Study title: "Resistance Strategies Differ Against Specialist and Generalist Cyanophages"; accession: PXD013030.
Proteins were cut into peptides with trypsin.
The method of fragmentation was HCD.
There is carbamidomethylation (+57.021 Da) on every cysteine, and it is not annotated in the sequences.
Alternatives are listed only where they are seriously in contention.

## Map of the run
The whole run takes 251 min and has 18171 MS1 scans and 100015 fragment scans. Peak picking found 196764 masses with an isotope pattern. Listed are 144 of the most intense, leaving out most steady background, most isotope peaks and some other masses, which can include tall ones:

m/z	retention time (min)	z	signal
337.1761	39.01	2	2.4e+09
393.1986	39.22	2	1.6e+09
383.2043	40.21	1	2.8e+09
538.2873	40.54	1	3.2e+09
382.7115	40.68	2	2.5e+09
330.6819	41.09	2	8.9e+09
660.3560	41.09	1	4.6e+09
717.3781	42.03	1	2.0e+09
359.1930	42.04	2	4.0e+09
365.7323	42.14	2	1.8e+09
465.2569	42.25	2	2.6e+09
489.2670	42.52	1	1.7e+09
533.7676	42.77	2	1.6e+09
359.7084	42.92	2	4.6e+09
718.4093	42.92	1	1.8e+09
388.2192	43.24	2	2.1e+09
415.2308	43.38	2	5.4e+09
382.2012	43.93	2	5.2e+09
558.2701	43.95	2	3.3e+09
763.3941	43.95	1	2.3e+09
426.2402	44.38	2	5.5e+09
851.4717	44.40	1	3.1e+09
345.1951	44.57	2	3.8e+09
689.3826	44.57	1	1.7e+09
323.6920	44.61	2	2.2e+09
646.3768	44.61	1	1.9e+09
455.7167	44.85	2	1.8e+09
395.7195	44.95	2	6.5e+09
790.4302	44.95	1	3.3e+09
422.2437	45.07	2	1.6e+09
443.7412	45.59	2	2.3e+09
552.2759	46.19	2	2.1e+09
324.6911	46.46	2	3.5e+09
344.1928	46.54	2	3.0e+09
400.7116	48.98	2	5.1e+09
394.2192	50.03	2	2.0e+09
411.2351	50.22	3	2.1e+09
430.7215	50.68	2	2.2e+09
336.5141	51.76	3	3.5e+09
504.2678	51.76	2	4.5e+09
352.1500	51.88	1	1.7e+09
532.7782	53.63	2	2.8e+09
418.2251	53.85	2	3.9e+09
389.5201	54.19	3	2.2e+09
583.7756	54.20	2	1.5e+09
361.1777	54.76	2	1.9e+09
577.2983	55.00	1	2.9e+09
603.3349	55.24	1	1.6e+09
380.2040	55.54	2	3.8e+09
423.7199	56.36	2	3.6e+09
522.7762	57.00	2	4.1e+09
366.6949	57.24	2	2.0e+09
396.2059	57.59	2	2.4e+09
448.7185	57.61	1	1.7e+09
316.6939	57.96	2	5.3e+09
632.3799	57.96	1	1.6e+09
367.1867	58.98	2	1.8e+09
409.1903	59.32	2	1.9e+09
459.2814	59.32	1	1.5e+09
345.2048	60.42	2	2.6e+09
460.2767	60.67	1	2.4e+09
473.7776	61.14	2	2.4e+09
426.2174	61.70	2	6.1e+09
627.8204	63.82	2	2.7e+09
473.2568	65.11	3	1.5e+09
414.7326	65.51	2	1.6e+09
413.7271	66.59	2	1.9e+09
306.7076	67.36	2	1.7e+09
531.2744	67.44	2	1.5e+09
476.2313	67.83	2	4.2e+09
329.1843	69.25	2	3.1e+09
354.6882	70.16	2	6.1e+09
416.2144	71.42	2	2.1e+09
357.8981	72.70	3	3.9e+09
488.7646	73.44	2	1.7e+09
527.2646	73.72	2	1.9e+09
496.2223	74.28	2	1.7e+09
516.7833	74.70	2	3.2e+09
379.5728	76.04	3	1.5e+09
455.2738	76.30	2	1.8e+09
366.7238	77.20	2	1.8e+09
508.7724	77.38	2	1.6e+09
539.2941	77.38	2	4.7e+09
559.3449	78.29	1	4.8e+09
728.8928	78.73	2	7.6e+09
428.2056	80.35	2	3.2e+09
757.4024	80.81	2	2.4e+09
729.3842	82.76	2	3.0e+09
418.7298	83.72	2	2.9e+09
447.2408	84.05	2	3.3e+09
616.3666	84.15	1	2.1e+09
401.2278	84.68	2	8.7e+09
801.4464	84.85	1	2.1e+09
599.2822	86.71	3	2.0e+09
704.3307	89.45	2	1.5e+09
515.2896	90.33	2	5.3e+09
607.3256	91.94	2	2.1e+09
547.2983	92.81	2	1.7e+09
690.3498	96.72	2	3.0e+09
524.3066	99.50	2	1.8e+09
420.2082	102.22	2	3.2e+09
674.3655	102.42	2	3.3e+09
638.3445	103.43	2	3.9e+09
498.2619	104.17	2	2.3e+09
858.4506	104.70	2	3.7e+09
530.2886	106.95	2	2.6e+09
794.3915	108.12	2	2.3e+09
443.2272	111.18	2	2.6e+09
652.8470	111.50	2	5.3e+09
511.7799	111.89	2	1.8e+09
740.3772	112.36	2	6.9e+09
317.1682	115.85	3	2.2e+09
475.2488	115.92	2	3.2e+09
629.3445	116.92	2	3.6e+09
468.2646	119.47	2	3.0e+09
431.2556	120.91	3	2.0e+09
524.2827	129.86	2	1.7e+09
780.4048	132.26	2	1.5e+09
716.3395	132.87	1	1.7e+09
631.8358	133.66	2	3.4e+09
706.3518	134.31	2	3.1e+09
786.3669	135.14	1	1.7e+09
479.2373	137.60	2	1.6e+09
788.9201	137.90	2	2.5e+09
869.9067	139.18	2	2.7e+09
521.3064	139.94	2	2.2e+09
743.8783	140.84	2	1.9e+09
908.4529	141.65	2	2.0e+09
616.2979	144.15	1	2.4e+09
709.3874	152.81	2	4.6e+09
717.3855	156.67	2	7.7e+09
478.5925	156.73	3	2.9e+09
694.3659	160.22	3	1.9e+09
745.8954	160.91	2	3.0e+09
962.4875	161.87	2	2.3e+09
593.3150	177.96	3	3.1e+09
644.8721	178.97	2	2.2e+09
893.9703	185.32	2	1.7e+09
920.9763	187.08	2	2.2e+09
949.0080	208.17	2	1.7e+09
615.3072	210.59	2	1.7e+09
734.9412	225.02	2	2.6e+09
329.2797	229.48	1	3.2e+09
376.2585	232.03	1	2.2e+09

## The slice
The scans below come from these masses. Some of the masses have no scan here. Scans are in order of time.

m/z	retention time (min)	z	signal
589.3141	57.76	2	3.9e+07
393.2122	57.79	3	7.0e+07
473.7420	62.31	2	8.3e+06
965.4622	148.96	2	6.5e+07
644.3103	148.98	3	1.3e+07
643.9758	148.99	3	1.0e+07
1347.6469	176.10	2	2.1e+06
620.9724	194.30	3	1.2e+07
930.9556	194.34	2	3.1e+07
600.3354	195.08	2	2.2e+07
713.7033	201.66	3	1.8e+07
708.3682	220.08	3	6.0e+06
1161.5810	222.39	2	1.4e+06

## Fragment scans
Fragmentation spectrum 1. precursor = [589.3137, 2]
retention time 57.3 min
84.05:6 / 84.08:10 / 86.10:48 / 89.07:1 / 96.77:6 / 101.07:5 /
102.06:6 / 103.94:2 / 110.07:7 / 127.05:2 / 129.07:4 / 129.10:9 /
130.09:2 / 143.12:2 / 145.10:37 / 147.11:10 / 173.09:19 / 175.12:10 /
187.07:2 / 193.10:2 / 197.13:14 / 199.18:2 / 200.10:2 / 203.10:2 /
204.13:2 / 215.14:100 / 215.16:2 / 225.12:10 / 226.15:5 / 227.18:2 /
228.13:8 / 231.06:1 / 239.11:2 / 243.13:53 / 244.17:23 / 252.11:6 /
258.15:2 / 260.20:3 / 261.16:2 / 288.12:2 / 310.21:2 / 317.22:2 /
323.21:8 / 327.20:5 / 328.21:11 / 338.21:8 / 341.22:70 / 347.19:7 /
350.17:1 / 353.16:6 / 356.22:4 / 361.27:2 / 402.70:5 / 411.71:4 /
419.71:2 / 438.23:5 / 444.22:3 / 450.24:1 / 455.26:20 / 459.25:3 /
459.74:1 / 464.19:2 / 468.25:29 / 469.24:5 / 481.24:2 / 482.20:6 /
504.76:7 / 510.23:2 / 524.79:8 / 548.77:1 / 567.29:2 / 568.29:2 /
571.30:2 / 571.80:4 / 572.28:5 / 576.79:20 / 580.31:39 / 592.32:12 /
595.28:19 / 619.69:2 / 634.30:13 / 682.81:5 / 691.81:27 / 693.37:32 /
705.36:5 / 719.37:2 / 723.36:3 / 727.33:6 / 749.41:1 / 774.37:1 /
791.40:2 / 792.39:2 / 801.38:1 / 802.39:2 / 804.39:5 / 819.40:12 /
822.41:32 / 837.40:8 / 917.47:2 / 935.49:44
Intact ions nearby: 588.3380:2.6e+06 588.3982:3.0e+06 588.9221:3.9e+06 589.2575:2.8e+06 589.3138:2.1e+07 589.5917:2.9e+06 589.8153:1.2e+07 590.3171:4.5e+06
Peptide: EILETHNPPK
Estimated confidence: very strong, 99%
Peak assignments: 84.05 immonium E-H2O, 84.08 immonium K-NH3, 86.10 immonium L/I, 102.06 a1, 110.07 immonium H, 129.10 y1-H2O, 130.09 y1-NH3, 147.11 y1, 199.18 internal IL-CO, 215.14 a2, 225.12 b2-H2O, 226.15 y2-H2O, 227.18 internal IL, 239.11 internal TH, 243.13 b2, 244.17 y2, 252.11 internal HN, 323.21 y3-H2O, 338.21 b3-H2O, 341.22 y3, 347.19 y6++, 353.16 internal THN, 356.22 b3, 402.70 y7-H2O++, 411.71 y7++, 438.23 y4-NH3, 455.26 y4, 459.25 y8-H2O++, 459.74 y8-NH3++, 468.25 y8++, 481.24 internal LETH, 482.20 internal ETHN, 524.79 y9++, 580.31 precursor-H2O++, 592.32 y5, 693.37 y6, 705.36 b6-H2O, 723.36 b6, 804.39 y7-H2O, 819.40 b7-H2O, 822.41 y7, 837.40 b7, 935.49 y8

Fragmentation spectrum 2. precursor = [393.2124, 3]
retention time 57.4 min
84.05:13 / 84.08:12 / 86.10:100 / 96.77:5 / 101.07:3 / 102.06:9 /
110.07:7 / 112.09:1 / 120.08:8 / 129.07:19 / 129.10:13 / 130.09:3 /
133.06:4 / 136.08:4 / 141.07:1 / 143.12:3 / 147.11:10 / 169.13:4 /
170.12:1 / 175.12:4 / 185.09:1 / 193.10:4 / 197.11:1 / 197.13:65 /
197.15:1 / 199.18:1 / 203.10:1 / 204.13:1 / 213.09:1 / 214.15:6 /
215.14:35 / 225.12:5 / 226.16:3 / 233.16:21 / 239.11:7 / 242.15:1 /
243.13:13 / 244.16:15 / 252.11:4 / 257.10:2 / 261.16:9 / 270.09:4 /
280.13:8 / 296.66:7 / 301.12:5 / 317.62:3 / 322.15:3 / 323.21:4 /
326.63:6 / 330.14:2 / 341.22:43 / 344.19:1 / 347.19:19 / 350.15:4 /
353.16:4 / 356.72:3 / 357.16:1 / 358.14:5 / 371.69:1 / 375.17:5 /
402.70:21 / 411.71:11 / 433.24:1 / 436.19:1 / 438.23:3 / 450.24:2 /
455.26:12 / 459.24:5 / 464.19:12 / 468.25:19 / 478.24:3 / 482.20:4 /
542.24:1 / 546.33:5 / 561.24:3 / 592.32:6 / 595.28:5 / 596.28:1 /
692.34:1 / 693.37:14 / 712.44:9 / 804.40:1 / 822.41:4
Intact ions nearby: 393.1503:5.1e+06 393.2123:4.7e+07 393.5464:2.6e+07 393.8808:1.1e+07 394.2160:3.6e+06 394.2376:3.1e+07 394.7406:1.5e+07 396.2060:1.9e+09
Same neutral mass as scan 1, in a different charge state and at about the same time. Recurring here: scan 1's y3, y4, y5, y6, y6++, y7, y7++ and y8++.
Peptide: EILETHNPPK
Estimated confidence: very strong, 99%
Peak assignments: 84.05 immonium E-H2O, 84.08 immonium K-NH3, 86.10 immonium L/I, 102.06 a1, 110.07 immonium H, 129.10 y1-H2O, 130.09 y1-NH3, 147.11 y1, 215.14 a2, 225.12 b2-H2O, 226.16 y2-H2O, 239.11 internal TH, 243.13 b2, 244.16 y2, 252.11 internal HN, 296.66 y5++, 323.21 y3-H2O, 341.22 y3, 347.19 y6++, 353.16 internal THN, 402.70 y7-H2O++, 411.71 y7++, 438.23 y4-NH3, 455.26 y4, 459.24 y8-H2O++, 468.25 y8++, 482.20 internal ETHN, 592.32 y5, 693.37 y6, 804.40 y7-H2O, 822.41 y7

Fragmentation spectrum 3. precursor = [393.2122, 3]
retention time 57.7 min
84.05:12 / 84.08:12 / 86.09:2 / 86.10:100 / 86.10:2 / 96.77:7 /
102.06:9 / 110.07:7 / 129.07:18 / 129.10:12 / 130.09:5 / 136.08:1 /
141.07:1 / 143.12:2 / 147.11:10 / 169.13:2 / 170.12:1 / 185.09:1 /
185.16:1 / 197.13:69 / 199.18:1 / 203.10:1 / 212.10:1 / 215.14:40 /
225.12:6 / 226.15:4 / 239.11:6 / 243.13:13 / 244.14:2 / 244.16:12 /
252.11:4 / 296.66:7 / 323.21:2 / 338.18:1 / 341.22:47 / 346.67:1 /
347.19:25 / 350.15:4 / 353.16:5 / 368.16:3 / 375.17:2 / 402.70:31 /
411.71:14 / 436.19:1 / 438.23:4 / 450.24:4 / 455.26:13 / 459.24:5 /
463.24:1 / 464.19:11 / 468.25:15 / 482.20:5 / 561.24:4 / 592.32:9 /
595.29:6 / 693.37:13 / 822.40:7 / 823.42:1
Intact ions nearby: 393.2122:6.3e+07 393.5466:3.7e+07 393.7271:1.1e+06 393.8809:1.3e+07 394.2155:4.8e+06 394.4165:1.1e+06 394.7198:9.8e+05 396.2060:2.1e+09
Same precursor as scan 2 and at about the same time. The peaks in common include scan 2's y4, y5, y5++, y6, y6++, y7, y7++ and y8++.
Peptide: EILETHNPPK
Estimated confidence: very strong, 99%
Peak assignments: 84.05 immonium E-H2O, 84.08 immonium K-NH3, 86.10 immonium L/I, 102.06 a1, 110.07 immonium H, 129.10 y1-H2O, 130.09 y1-NH3, 147.11 y1, 212.10 internal NP, 215.14 a2, 225.12 b2-H2O, 226.15 y2-H2O, 239.11 internal TH, 243.13 b2, 244.16 y2, 252.11 internal HN, 296.66 y5++, 323.21 y3-H2O, 338.18 y6-H2O++, 341.22 y3, 347.19 y6++, 350.15 internal ETH-H2O, 353.16 internal THN, 368.16 internal ETH, 402.70 y7-H2O++, 411.71 y7++, 438.23 y4-NH3, 455.26 y4, 459.24 y8-H2O++, 468.25 y8++, 482.20 internal ETHN, 592.32 y5, 693.37 y6, 822.40 y7

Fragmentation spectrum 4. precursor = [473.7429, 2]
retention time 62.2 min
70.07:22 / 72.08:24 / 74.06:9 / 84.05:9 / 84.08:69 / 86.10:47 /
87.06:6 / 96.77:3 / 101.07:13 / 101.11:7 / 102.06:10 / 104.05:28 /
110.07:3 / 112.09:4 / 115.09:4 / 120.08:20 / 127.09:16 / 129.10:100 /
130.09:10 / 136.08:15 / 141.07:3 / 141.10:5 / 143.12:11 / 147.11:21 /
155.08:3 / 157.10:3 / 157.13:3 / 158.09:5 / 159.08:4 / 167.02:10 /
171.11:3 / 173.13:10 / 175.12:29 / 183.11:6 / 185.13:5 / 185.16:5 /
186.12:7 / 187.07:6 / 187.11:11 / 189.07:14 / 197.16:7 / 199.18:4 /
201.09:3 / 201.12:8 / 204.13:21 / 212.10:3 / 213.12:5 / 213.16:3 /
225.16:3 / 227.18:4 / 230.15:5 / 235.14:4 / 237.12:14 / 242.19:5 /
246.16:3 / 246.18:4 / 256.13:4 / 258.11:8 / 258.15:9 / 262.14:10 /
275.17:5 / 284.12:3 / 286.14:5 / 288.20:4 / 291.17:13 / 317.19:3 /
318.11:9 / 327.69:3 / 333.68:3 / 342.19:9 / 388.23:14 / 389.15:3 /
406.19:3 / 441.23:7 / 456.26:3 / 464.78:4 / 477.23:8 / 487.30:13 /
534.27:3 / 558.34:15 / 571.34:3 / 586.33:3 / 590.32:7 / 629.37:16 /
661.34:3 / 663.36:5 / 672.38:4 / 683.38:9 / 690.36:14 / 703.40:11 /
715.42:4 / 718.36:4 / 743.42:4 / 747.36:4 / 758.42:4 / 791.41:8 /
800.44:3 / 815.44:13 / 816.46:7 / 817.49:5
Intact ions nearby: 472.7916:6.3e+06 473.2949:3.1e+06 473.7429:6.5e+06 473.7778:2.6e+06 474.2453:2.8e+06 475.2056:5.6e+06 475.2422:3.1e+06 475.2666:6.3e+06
Peptide: MGEAAVAAAR
Estimated confidence: very strong, 99%
Peak assignments: 72.08 immonium V, 84.05 immonium E-H2O, 102.06 immonium E, 104.05 immonium M, 112.09 immonium R-NH3, 158.09 y1-NH3, 175.12 y1, 189.07 b2, 246.16 y2, 258.11 internal GEA, 317.19 y3, 318.11 b3, 388.23 y4, 389.15 b4, 487.30 y5, 558.34 y6, 629.37 y7, 758.42 y8, 815.44 y9

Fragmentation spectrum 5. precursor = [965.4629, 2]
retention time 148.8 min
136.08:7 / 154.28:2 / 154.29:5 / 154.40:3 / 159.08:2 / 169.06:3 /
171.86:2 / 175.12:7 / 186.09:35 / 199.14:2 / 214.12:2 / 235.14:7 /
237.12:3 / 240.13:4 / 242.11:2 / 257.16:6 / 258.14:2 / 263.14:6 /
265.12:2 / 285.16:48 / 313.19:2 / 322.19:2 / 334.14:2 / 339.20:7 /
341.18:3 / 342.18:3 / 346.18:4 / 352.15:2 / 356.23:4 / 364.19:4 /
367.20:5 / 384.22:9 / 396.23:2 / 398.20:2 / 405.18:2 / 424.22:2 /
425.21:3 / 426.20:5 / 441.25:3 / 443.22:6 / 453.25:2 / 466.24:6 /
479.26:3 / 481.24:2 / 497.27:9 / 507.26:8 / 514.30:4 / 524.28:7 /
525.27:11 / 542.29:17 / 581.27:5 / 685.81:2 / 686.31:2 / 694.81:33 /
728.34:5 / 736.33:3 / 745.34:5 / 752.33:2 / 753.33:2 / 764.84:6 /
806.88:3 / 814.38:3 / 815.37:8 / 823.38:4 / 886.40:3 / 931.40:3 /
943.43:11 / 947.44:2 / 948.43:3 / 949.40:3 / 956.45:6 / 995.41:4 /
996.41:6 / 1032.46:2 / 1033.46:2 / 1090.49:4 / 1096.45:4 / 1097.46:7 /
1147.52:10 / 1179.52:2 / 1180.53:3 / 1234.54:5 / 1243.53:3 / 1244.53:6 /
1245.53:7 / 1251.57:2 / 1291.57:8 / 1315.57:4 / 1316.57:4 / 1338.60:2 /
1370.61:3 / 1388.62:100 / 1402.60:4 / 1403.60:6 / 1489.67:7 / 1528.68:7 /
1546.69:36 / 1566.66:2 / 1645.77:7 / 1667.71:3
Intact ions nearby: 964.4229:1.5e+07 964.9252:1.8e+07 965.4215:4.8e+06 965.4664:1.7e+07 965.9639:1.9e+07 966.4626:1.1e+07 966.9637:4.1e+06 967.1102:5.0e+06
Peptide: ANVVGTPGSGFGASGEGYFR
Estimated confidence: very strong, 99%
Peak assignments: 136.08 immonium Y, 159.08 internal GT, 169.06 b2-NH3, 175.12 y1, 186.09 b2, 199.14 internal VV, 214.12 internal NV, 240.13 internal VGT-H2O, 242.11 internal PGS, 257.16 a3, 258.14 internal VGT, 285.16 b3, 313.19 internal NVV, 322.19 y2, 356.23 a4, 367.20 b4-NH3, 384.22 b4, 424.22 b5-NH3, 441.25 b5, 524.28 b6-H2O, 525.27 b6-NH3, 685.81 y14-H2O++, 686.31 y14-H2O++ iso1, 694.81 y14++, 728.34 y6, 736.33 y15-H2O++, 745.34 y15++, 764.84 y16-H2O++, 814.38 y17-H2O++, 815.37 y7, 823.38 y17++, 886.40 y8, 943.43 y9, 956.45 precursor-H2O++, 1090.49 y10, 1147.52 y11, 1234.54 y12, 1291.57 y13, 1489.67 y15, 1528.68 y16-H2O, 1546.69 y16, 1645.77 y17
Further peaks fit a co-eluting peptide: YVTYSAFTGDASVM(ox)EDR (2+, m/z 964.42): 263.14 b2, 364.19 b3, 752.33 y6, 995.41 y9, 1096.45 y10, 1243.53 y11

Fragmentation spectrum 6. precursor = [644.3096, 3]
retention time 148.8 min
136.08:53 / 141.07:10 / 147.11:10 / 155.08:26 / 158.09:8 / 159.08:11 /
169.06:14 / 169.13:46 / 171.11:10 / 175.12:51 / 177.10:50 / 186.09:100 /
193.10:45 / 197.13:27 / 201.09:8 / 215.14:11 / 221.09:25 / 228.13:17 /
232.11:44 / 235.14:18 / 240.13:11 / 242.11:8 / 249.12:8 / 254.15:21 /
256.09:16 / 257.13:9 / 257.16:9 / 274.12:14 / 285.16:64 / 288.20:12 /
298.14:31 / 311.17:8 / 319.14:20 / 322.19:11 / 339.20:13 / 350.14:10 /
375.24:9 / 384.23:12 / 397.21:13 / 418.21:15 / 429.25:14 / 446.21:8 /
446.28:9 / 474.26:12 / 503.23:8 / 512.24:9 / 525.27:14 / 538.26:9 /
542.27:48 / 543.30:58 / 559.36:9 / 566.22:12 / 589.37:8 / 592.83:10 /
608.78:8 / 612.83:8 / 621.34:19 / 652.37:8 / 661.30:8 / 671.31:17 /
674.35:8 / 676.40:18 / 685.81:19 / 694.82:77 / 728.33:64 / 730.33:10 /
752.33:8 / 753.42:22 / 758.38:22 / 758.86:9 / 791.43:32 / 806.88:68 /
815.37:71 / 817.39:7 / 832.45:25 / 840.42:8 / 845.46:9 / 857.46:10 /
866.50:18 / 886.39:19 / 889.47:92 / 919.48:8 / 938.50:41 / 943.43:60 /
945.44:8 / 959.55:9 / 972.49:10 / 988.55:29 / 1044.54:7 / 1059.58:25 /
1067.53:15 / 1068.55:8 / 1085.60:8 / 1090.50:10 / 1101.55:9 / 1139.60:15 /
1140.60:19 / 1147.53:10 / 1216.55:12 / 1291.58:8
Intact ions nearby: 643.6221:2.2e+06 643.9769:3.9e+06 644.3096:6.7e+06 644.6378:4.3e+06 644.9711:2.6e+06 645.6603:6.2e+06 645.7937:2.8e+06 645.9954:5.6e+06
Peptide: ANVVGTPGSGFGASGEGYFR with an M+1 precursor
Estimated confidence: very strong, 99%
Peak assignments: 136.08 immonium Y, 158.09 a2, 169.06 b2-NH3, 175.12 y1, 186.09 b2, 242.11 internal PGS, 257.16 a3, 285.16 b3, 322.19 y2, 350.14 internal EGY, 384.23 b4, 446.21 internal PGSGF, 525.27 b6-NH3, 542.27 y4, 621.34 b7-H2O, 671.31 y5, 685.81 y14-H2O++, 694.82 y14++, 728.33 y6, 815.37 y7, 840.42 b10, 943.43 y9, 1090.50 y10

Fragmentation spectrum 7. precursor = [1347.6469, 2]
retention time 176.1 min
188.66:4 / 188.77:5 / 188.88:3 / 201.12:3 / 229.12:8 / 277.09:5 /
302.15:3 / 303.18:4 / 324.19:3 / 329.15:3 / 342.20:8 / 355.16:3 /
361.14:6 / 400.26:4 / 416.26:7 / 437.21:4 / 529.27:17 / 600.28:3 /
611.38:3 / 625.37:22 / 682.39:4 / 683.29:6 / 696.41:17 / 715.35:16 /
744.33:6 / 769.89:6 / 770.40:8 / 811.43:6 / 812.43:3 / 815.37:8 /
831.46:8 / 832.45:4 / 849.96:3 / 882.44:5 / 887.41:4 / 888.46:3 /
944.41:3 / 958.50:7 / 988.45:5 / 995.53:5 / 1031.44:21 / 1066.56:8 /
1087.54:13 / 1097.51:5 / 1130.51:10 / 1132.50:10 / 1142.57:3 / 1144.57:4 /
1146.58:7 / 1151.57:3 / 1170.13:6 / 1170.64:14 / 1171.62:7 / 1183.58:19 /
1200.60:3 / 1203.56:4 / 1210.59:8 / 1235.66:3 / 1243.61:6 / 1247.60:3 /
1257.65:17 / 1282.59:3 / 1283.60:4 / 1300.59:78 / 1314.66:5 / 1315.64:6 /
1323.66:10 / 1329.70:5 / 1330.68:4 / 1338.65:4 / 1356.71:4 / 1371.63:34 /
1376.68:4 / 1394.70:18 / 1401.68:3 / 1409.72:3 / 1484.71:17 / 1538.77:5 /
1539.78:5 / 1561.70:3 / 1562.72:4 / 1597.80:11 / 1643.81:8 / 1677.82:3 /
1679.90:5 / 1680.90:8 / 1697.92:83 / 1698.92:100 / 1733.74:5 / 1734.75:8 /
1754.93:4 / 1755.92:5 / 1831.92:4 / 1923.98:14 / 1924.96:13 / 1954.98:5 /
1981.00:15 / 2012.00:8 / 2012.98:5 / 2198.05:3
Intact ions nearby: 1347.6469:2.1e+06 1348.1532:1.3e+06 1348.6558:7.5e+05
Peptide: AEQPAGEGPM(ox)LLLAPAGSTGDWPEQR
Estimated confidence: very strong, 99%
Peak assignments: 303.18 y2, 329.15 b3, 355.16 internal EQP, 529.27 y4, 683.29 b7, 715.35 y5, 887.41 y7, 988.45 y8, 1097.51 b11, 1132.50 y10, 1146.58 b12-CH4SO, 1151.57 y23-CH4SO++, 1183.58 y23++, 1210.59 b12, 1247.60 y24++, 1282.59 y12-H2O, 1283.60 y12-H2O iso1, 1300.59 y12, 1315.64 precursor-CH4SO++, 1323.66 b13, 1338.65 precursor-H2O++, 1371.63 y13, 1376.68 b14-H2O, 1394.70 b14, 1484.71 y14, 1597.80 y15, 1954.98 y18, 2012.00 y19, 2198.05 y21

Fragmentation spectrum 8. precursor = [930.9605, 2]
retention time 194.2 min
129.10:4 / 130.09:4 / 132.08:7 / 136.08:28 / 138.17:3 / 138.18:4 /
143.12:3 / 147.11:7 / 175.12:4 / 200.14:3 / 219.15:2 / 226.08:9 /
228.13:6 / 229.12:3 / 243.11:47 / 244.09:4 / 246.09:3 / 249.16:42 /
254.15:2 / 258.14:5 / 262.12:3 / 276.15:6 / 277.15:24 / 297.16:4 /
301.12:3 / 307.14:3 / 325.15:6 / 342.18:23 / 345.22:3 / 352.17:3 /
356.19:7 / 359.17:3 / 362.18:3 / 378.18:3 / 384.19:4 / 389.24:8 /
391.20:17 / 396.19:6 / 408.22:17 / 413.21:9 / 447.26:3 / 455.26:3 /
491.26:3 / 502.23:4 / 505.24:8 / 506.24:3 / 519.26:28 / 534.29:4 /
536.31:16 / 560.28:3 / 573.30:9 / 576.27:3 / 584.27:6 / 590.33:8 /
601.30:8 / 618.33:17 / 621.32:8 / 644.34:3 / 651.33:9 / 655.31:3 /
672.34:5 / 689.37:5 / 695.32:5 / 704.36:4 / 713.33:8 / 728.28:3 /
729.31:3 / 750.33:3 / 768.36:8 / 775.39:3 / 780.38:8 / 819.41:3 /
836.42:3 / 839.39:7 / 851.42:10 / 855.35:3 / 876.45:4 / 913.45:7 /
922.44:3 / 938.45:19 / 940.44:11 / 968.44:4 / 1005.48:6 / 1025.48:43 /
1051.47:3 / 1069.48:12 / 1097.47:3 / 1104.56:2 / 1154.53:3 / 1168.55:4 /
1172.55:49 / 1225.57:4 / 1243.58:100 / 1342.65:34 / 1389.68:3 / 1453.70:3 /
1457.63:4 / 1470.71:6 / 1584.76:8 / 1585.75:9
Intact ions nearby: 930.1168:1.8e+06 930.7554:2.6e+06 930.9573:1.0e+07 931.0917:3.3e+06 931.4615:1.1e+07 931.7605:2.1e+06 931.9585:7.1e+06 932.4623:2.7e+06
Peptide: YINQVAFSSAEDFLEK
Estimated confidence: strong, 90%
Peak assignments: 129.10 y1-H2O, 130.09 y1-NH3, 136.08 immonium Y, 147.11 y1, 200.14 internal IN-CO, 228.13 internal IN, 243.11 internal NQ, 249.16 a2, 258.14 y2-H2O, 276.15 y2, 277.15 b2, 342.18 internal NQV, 356.19 internal INQ, 389.24 y3, 391.20 b3, 413.21 internal NQVA, 455.26 internal INQV, 491.26 a4, 502.23 b4-NH3, 519.26 b4, 536.31 y4, 590.33 a5, 601.30 b5-NH3, 618.33 b5, 651.33 y5, 672.34 b6-NH3, 689.37 b6, 780.38 y6, 819.41 b7-NH3, 836.42 b7, 851.42 y7, 922.44 precursor-NH3++, 938.45 y8, 1025.48 y9, 1154.53 y10-H2O, 1172.55 y10, 1225.57 y11-H2O, 1243.58 y11, 1342.65 y12, 1470.71 y13, 1584.76 y14, 1585.75 b14

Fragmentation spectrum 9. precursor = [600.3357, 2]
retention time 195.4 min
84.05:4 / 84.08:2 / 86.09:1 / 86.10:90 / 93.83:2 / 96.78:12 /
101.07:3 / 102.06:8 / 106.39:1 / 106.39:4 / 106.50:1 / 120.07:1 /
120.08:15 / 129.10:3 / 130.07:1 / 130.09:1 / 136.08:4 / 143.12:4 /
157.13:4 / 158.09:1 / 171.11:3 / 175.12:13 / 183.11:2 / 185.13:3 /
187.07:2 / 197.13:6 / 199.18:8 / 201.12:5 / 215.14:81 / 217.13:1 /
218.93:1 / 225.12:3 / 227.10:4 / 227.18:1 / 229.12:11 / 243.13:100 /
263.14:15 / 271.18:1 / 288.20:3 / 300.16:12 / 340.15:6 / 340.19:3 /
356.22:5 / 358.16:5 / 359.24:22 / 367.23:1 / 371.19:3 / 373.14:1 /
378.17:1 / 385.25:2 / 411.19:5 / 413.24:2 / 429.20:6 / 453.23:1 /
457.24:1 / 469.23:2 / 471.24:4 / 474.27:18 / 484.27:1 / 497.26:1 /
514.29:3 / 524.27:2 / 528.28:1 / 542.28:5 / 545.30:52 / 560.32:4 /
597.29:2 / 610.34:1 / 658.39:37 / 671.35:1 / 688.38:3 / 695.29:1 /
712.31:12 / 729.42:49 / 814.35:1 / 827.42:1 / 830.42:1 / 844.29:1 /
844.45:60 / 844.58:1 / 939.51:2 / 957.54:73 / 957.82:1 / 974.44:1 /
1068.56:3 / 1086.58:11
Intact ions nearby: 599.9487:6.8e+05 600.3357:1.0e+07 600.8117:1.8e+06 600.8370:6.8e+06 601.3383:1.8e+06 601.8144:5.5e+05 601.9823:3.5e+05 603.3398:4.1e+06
Peptide: LELDALADALR
Estimated confidence: very strong, 99%
Peak assignments: 84.05 immonium E-H2O, 86.10 immonium L/I, 102.06 immonium E, 157.13 internal AL-CO, 158.09 y1-NH3, 175.12 y1, 185.13 internal AL, 187.07 internal DA, 201.12 internal LD-CO, 215.14 a2, 225.12 b2-H2O, 229.12 internal LD, 243.13 b2, 271.18 y2-NH3, 288.20 y2, 300.16 internal LDA, 340.15 internal ELD-H2O, 356.22 b3, 358.16 internal ELD, 359.24 y3, 371.19 internal DALA, 413.24 internal LDAL, 429.20 internal ELDA, 453.23 b4-H2O, 457.24 y4-NH3, 471.24 b4, 474.27 y4, 514.29 a5, 524.27 b5-H2O, 528.28 y5-NH3, 542.28 b5, 545.30 y5, 658.39 y6, 729.42 y7, 827.42 y8-NH3, 844.45 y8, 957.54 y9, 1068.56 y10-H2O, 1086.58 y10

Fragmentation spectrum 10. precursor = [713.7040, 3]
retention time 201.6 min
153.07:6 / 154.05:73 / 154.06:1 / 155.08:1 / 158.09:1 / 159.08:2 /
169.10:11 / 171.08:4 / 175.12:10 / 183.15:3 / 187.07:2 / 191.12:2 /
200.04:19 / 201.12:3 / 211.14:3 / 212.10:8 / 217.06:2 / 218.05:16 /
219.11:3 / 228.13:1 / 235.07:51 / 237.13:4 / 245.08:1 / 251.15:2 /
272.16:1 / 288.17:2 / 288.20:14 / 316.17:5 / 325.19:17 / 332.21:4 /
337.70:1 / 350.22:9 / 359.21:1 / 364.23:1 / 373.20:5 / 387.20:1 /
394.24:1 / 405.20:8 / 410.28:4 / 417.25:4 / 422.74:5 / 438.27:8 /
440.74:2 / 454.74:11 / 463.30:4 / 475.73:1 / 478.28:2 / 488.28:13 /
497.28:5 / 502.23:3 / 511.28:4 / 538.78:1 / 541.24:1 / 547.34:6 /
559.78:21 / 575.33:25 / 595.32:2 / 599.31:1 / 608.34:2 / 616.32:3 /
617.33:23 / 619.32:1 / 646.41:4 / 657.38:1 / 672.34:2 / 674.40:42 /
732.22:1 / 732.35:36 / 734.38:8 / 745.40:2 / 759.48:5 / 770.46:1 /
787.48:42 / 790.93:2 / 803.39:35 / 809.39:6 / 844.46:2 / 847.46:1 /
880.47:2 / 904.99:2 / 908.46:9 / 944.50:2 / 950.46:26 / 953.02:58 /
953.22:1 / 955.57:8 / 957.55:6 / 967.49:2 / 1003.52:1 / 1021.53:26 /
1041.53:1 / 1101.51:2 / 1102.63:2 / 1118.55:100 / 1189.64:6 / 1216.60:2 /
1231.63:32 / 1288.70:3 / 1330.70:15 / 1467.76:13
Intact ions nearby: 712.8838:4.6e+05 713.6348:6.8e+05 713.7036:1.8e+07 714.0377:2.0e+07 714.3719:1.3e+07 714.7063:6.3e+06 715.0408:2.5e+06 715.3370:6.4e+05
Peptide: SM(ox)PNLLHVLPAFADEAELR
Estimated confidence: very strong, 99%
Peak assignments: 158.09 y1-NH3, 159.08 internal AD-CO, 169.10 internal PA, 171.08 b2-CH4SO, 175.12 y1, 183.15 internal LP-CO, 187.07 internal AD, 191.12 internal AF-CO, 211.14 internal LP, 212.10 internal PN, 217.06 b2-H2O, 219.11 internal AF, 228.13 internal NL, 235.07 b2, 237.13 internal HV, 245.08 internal DE, 251.15 internal LH, 288.20 y2, 316.17 internal PAF, 325.19 internal PNL, 350.22 internal LHV, 364.23 internal LLH, 387.20 internal PAFA, 405.20 b7++, 417.25 y3, 438.27 internal PNLL, 454.74 b8++, 463.30 internal LLHV, 475.73 y8++, 488.28 y4, 502.23 internal PAFAD, 511.28 b9++, 559.78 y10++, 575.33 internal PNLLH, 595.32 b11++, 599.31 y5-H2O, 608.34 b6-CH4SO, 616.32 y11++, 617.33 y5, 672.34 b6, 674.40 internal PNLLHV, 732.35 y6, 734.38 y13++, 745.40 b7-CH4SO, 790.93 y14++, 803.39 y7, 809.39 b7, 844.46 b8-CH4SO, 847.46 y15++, 880.47 a8, 908.46 b8, 944.50 y17-NH3++, 950.46 y8, 953.02 y17++, 957.55 b9-CH4SO, 1118.55 y10, 1189.64 b11, 1231.63 y11, 1330.70 y12, 1467.76 y13

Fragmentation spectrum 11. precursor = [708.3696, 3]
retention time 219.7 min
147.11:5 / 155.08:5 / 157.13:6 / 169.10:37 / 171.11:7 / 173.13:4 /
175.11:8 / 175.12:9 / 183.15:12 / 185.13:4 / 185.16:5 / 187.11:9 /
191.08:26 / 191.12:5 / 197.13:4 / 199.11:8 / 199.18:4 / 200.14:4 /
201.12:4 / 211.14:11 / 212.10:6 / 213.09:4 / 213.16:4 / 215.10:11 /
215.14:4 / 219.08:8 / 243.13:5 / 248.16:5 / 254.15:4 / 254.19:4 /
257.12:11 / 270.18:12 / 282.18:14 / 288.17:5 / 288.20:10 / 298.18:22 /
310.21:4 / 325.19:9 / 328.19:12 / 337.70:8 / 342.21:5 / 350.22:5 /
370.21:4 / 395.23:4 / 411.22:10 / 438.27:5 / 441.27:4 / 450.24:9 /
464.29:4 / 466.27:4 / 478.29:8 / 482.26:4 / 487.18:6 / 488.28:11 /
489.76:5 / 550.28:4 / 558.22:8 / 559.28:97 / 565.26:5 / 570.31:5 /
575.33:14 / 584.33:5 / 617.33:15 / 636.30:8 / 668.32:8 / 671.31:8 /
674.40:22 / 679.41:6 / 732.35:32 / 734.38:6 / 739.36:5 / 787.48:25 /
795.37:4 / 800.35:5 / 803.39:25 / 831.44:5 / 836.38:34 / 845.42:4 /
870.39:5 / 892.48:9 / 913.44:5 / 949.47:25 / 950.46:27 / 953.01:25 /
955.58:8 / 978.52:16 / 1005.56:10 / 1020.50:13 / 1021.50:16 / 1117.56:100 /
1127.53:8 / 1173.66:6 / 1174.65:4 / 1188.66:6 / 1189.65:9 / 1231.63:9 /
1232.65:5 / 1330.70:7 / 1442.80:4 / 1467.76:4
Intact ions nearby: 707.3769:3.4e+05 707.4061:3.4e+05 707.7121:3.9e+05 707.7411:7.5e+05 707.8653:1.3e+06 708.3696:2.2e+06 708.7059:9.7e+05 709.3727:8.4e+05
Compared with scan 10, this peptide measures about 16.00 Da lighter. Shared peaks include that scan's y6, y7, y8, y11, y12, y13, y13++ and y17++. Shifted by that mass: scan 10's b8 to 892.48, b11 to 1173.66.
Peptide: SMPNLLHVLPAFADEAELR
Estimated confidence: very strong, 99%
Peak assignments: 175.12 y1, 191.08 a2, 219.08 b2, 282.18 internal LPA, 288.20 y2, 310.21 internal VLP, 325.19 internal PNL, 350.22 internal LHV, 438.27 internal PNLL, 488.28 y4, 575.33 internal PNLLH, 617.33 y5, 674.40 internal PNLLHV, 732.35 y6, 734.38 y13++, 803.39 y7, 845.42 b16-NH3++, 892.48 b8, 950.46 y8, 953.01 y17++, 1005.56 b9, 1021.50 y9, 1173.66 b11, 1231.63 y11, 1330.70 y12, 1467.76 y13

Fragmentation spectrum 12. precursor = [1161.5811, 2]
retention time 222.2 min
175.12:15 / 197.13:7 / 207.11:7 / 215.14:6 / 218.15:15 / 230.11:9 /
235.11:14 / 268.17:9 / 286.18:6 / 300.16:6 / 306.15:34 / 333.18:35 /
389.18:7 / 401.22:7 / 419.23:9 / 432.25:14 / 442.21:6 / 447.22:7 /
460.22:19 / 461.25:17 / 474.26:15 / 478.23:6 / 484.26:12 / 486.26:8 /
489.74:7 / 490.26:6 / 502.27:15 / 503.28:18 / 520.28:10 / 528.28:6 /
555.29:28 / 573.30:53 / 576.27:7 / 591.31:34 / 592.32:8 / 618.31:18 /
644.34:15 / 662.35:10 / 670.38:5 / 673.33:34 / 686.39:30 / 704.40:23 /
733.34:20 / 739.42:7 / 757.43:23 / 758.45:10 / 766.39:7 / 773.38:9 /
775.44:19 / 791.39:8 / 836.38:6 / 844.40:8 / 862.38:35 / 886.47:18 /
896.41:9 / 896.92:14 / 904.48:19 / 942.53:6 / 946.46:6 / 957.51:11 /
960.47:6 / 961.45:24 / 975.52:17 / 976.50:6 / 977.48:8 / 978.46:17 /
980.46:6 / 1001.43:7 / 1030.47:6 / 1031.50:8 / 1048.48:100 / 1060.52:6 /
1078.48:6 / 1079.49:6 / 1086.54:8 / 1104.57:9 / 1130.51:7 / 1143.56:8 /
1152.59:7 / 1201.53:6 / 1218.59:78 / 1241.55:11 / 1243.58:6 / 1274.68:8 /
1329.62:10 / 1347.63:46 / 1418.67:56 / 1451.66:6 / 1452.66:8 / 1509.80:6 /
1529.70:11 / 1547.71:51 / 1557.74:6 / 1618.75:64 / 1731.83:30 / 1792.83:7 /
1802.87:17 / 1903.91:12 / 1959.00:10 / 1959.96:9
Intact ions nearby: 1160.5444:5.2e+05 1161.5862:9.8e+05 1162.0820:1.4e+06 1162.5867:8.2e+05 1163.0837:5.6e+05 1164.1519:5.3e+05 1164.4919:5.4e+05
Peptide: SFALTALAEAEGISVEDDAVDAK
Estimated confidence: strong, 90%
Peak assignments: 197.13 internal LT-H2O, 207.11 a2, 215.14 internal LT, 218.15 y2, 235.11 b2, 268.17 internal ALT-H2O, 286.18 internal ALT, 300.16 internal EGI, 306.15 b3, 333.18 y3, 401.22 b4-H2O, 419.23 b4, 432.25 y4, 486.26 y5-NH3, 502.27 b5-H2O, 503.28 y5, 520.28 b5, 573.30 b6-H2O, 591.31 b6, 618.31 y6, 686.39 b7-H2O, 704.40 b7, 733.34 y7, 757.43 b8-H2O, 775.44 b8, 862.38 y8, 886.47 b9-H2O, 904.48 b9, 957.51 b10-H2O, 961.45 y9, 975.52 b10, 1030.47 y10-H2O, 1048.48 y10, 1086.54 b11-H2O, 1104.57 b11, 1143.56 b12-H2O, 1218.59 y12, 1329.62 y13-H2O, 1347.63 y13, 1418.67 y14, 1529.70 y15-H2O, 1547.71 y15, 1618.75 y16, 1731.83 y17, 1802.87 y18, 1903.91 y19

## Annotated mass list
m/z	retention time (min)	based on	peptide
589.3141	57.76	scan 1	EILETHNPPK
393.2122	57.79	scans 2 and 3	EILETHNPPK
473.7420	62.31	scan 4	MGEAAVAAAR
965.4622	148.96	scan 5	ANVVGTPGSGFGASGEGYFR
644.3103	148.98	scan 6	ANVVGTPGSGFGASGEGYFR with an M+1 precursor
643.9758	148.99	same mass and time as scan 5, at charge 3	ANVVGTPGSGFGASGEGYFR
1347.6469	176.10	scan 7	AEQPAGEGPM(ox)LLLAPAGSTGDWPEQR
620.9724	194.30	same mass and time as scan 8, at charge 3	YINQVAFSSAEDFLEK
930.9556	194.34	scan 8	YINQVAFSSAEDFLEK
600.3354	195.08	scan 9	LELDALADALR
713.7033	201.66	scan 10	SM(ox)PNLLHVLPAFADEAELR
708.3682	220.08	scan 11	SMPNLLHVLPAFADEAELR
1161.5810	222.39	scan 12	SFALTALAEAEGISVEDDAVDAK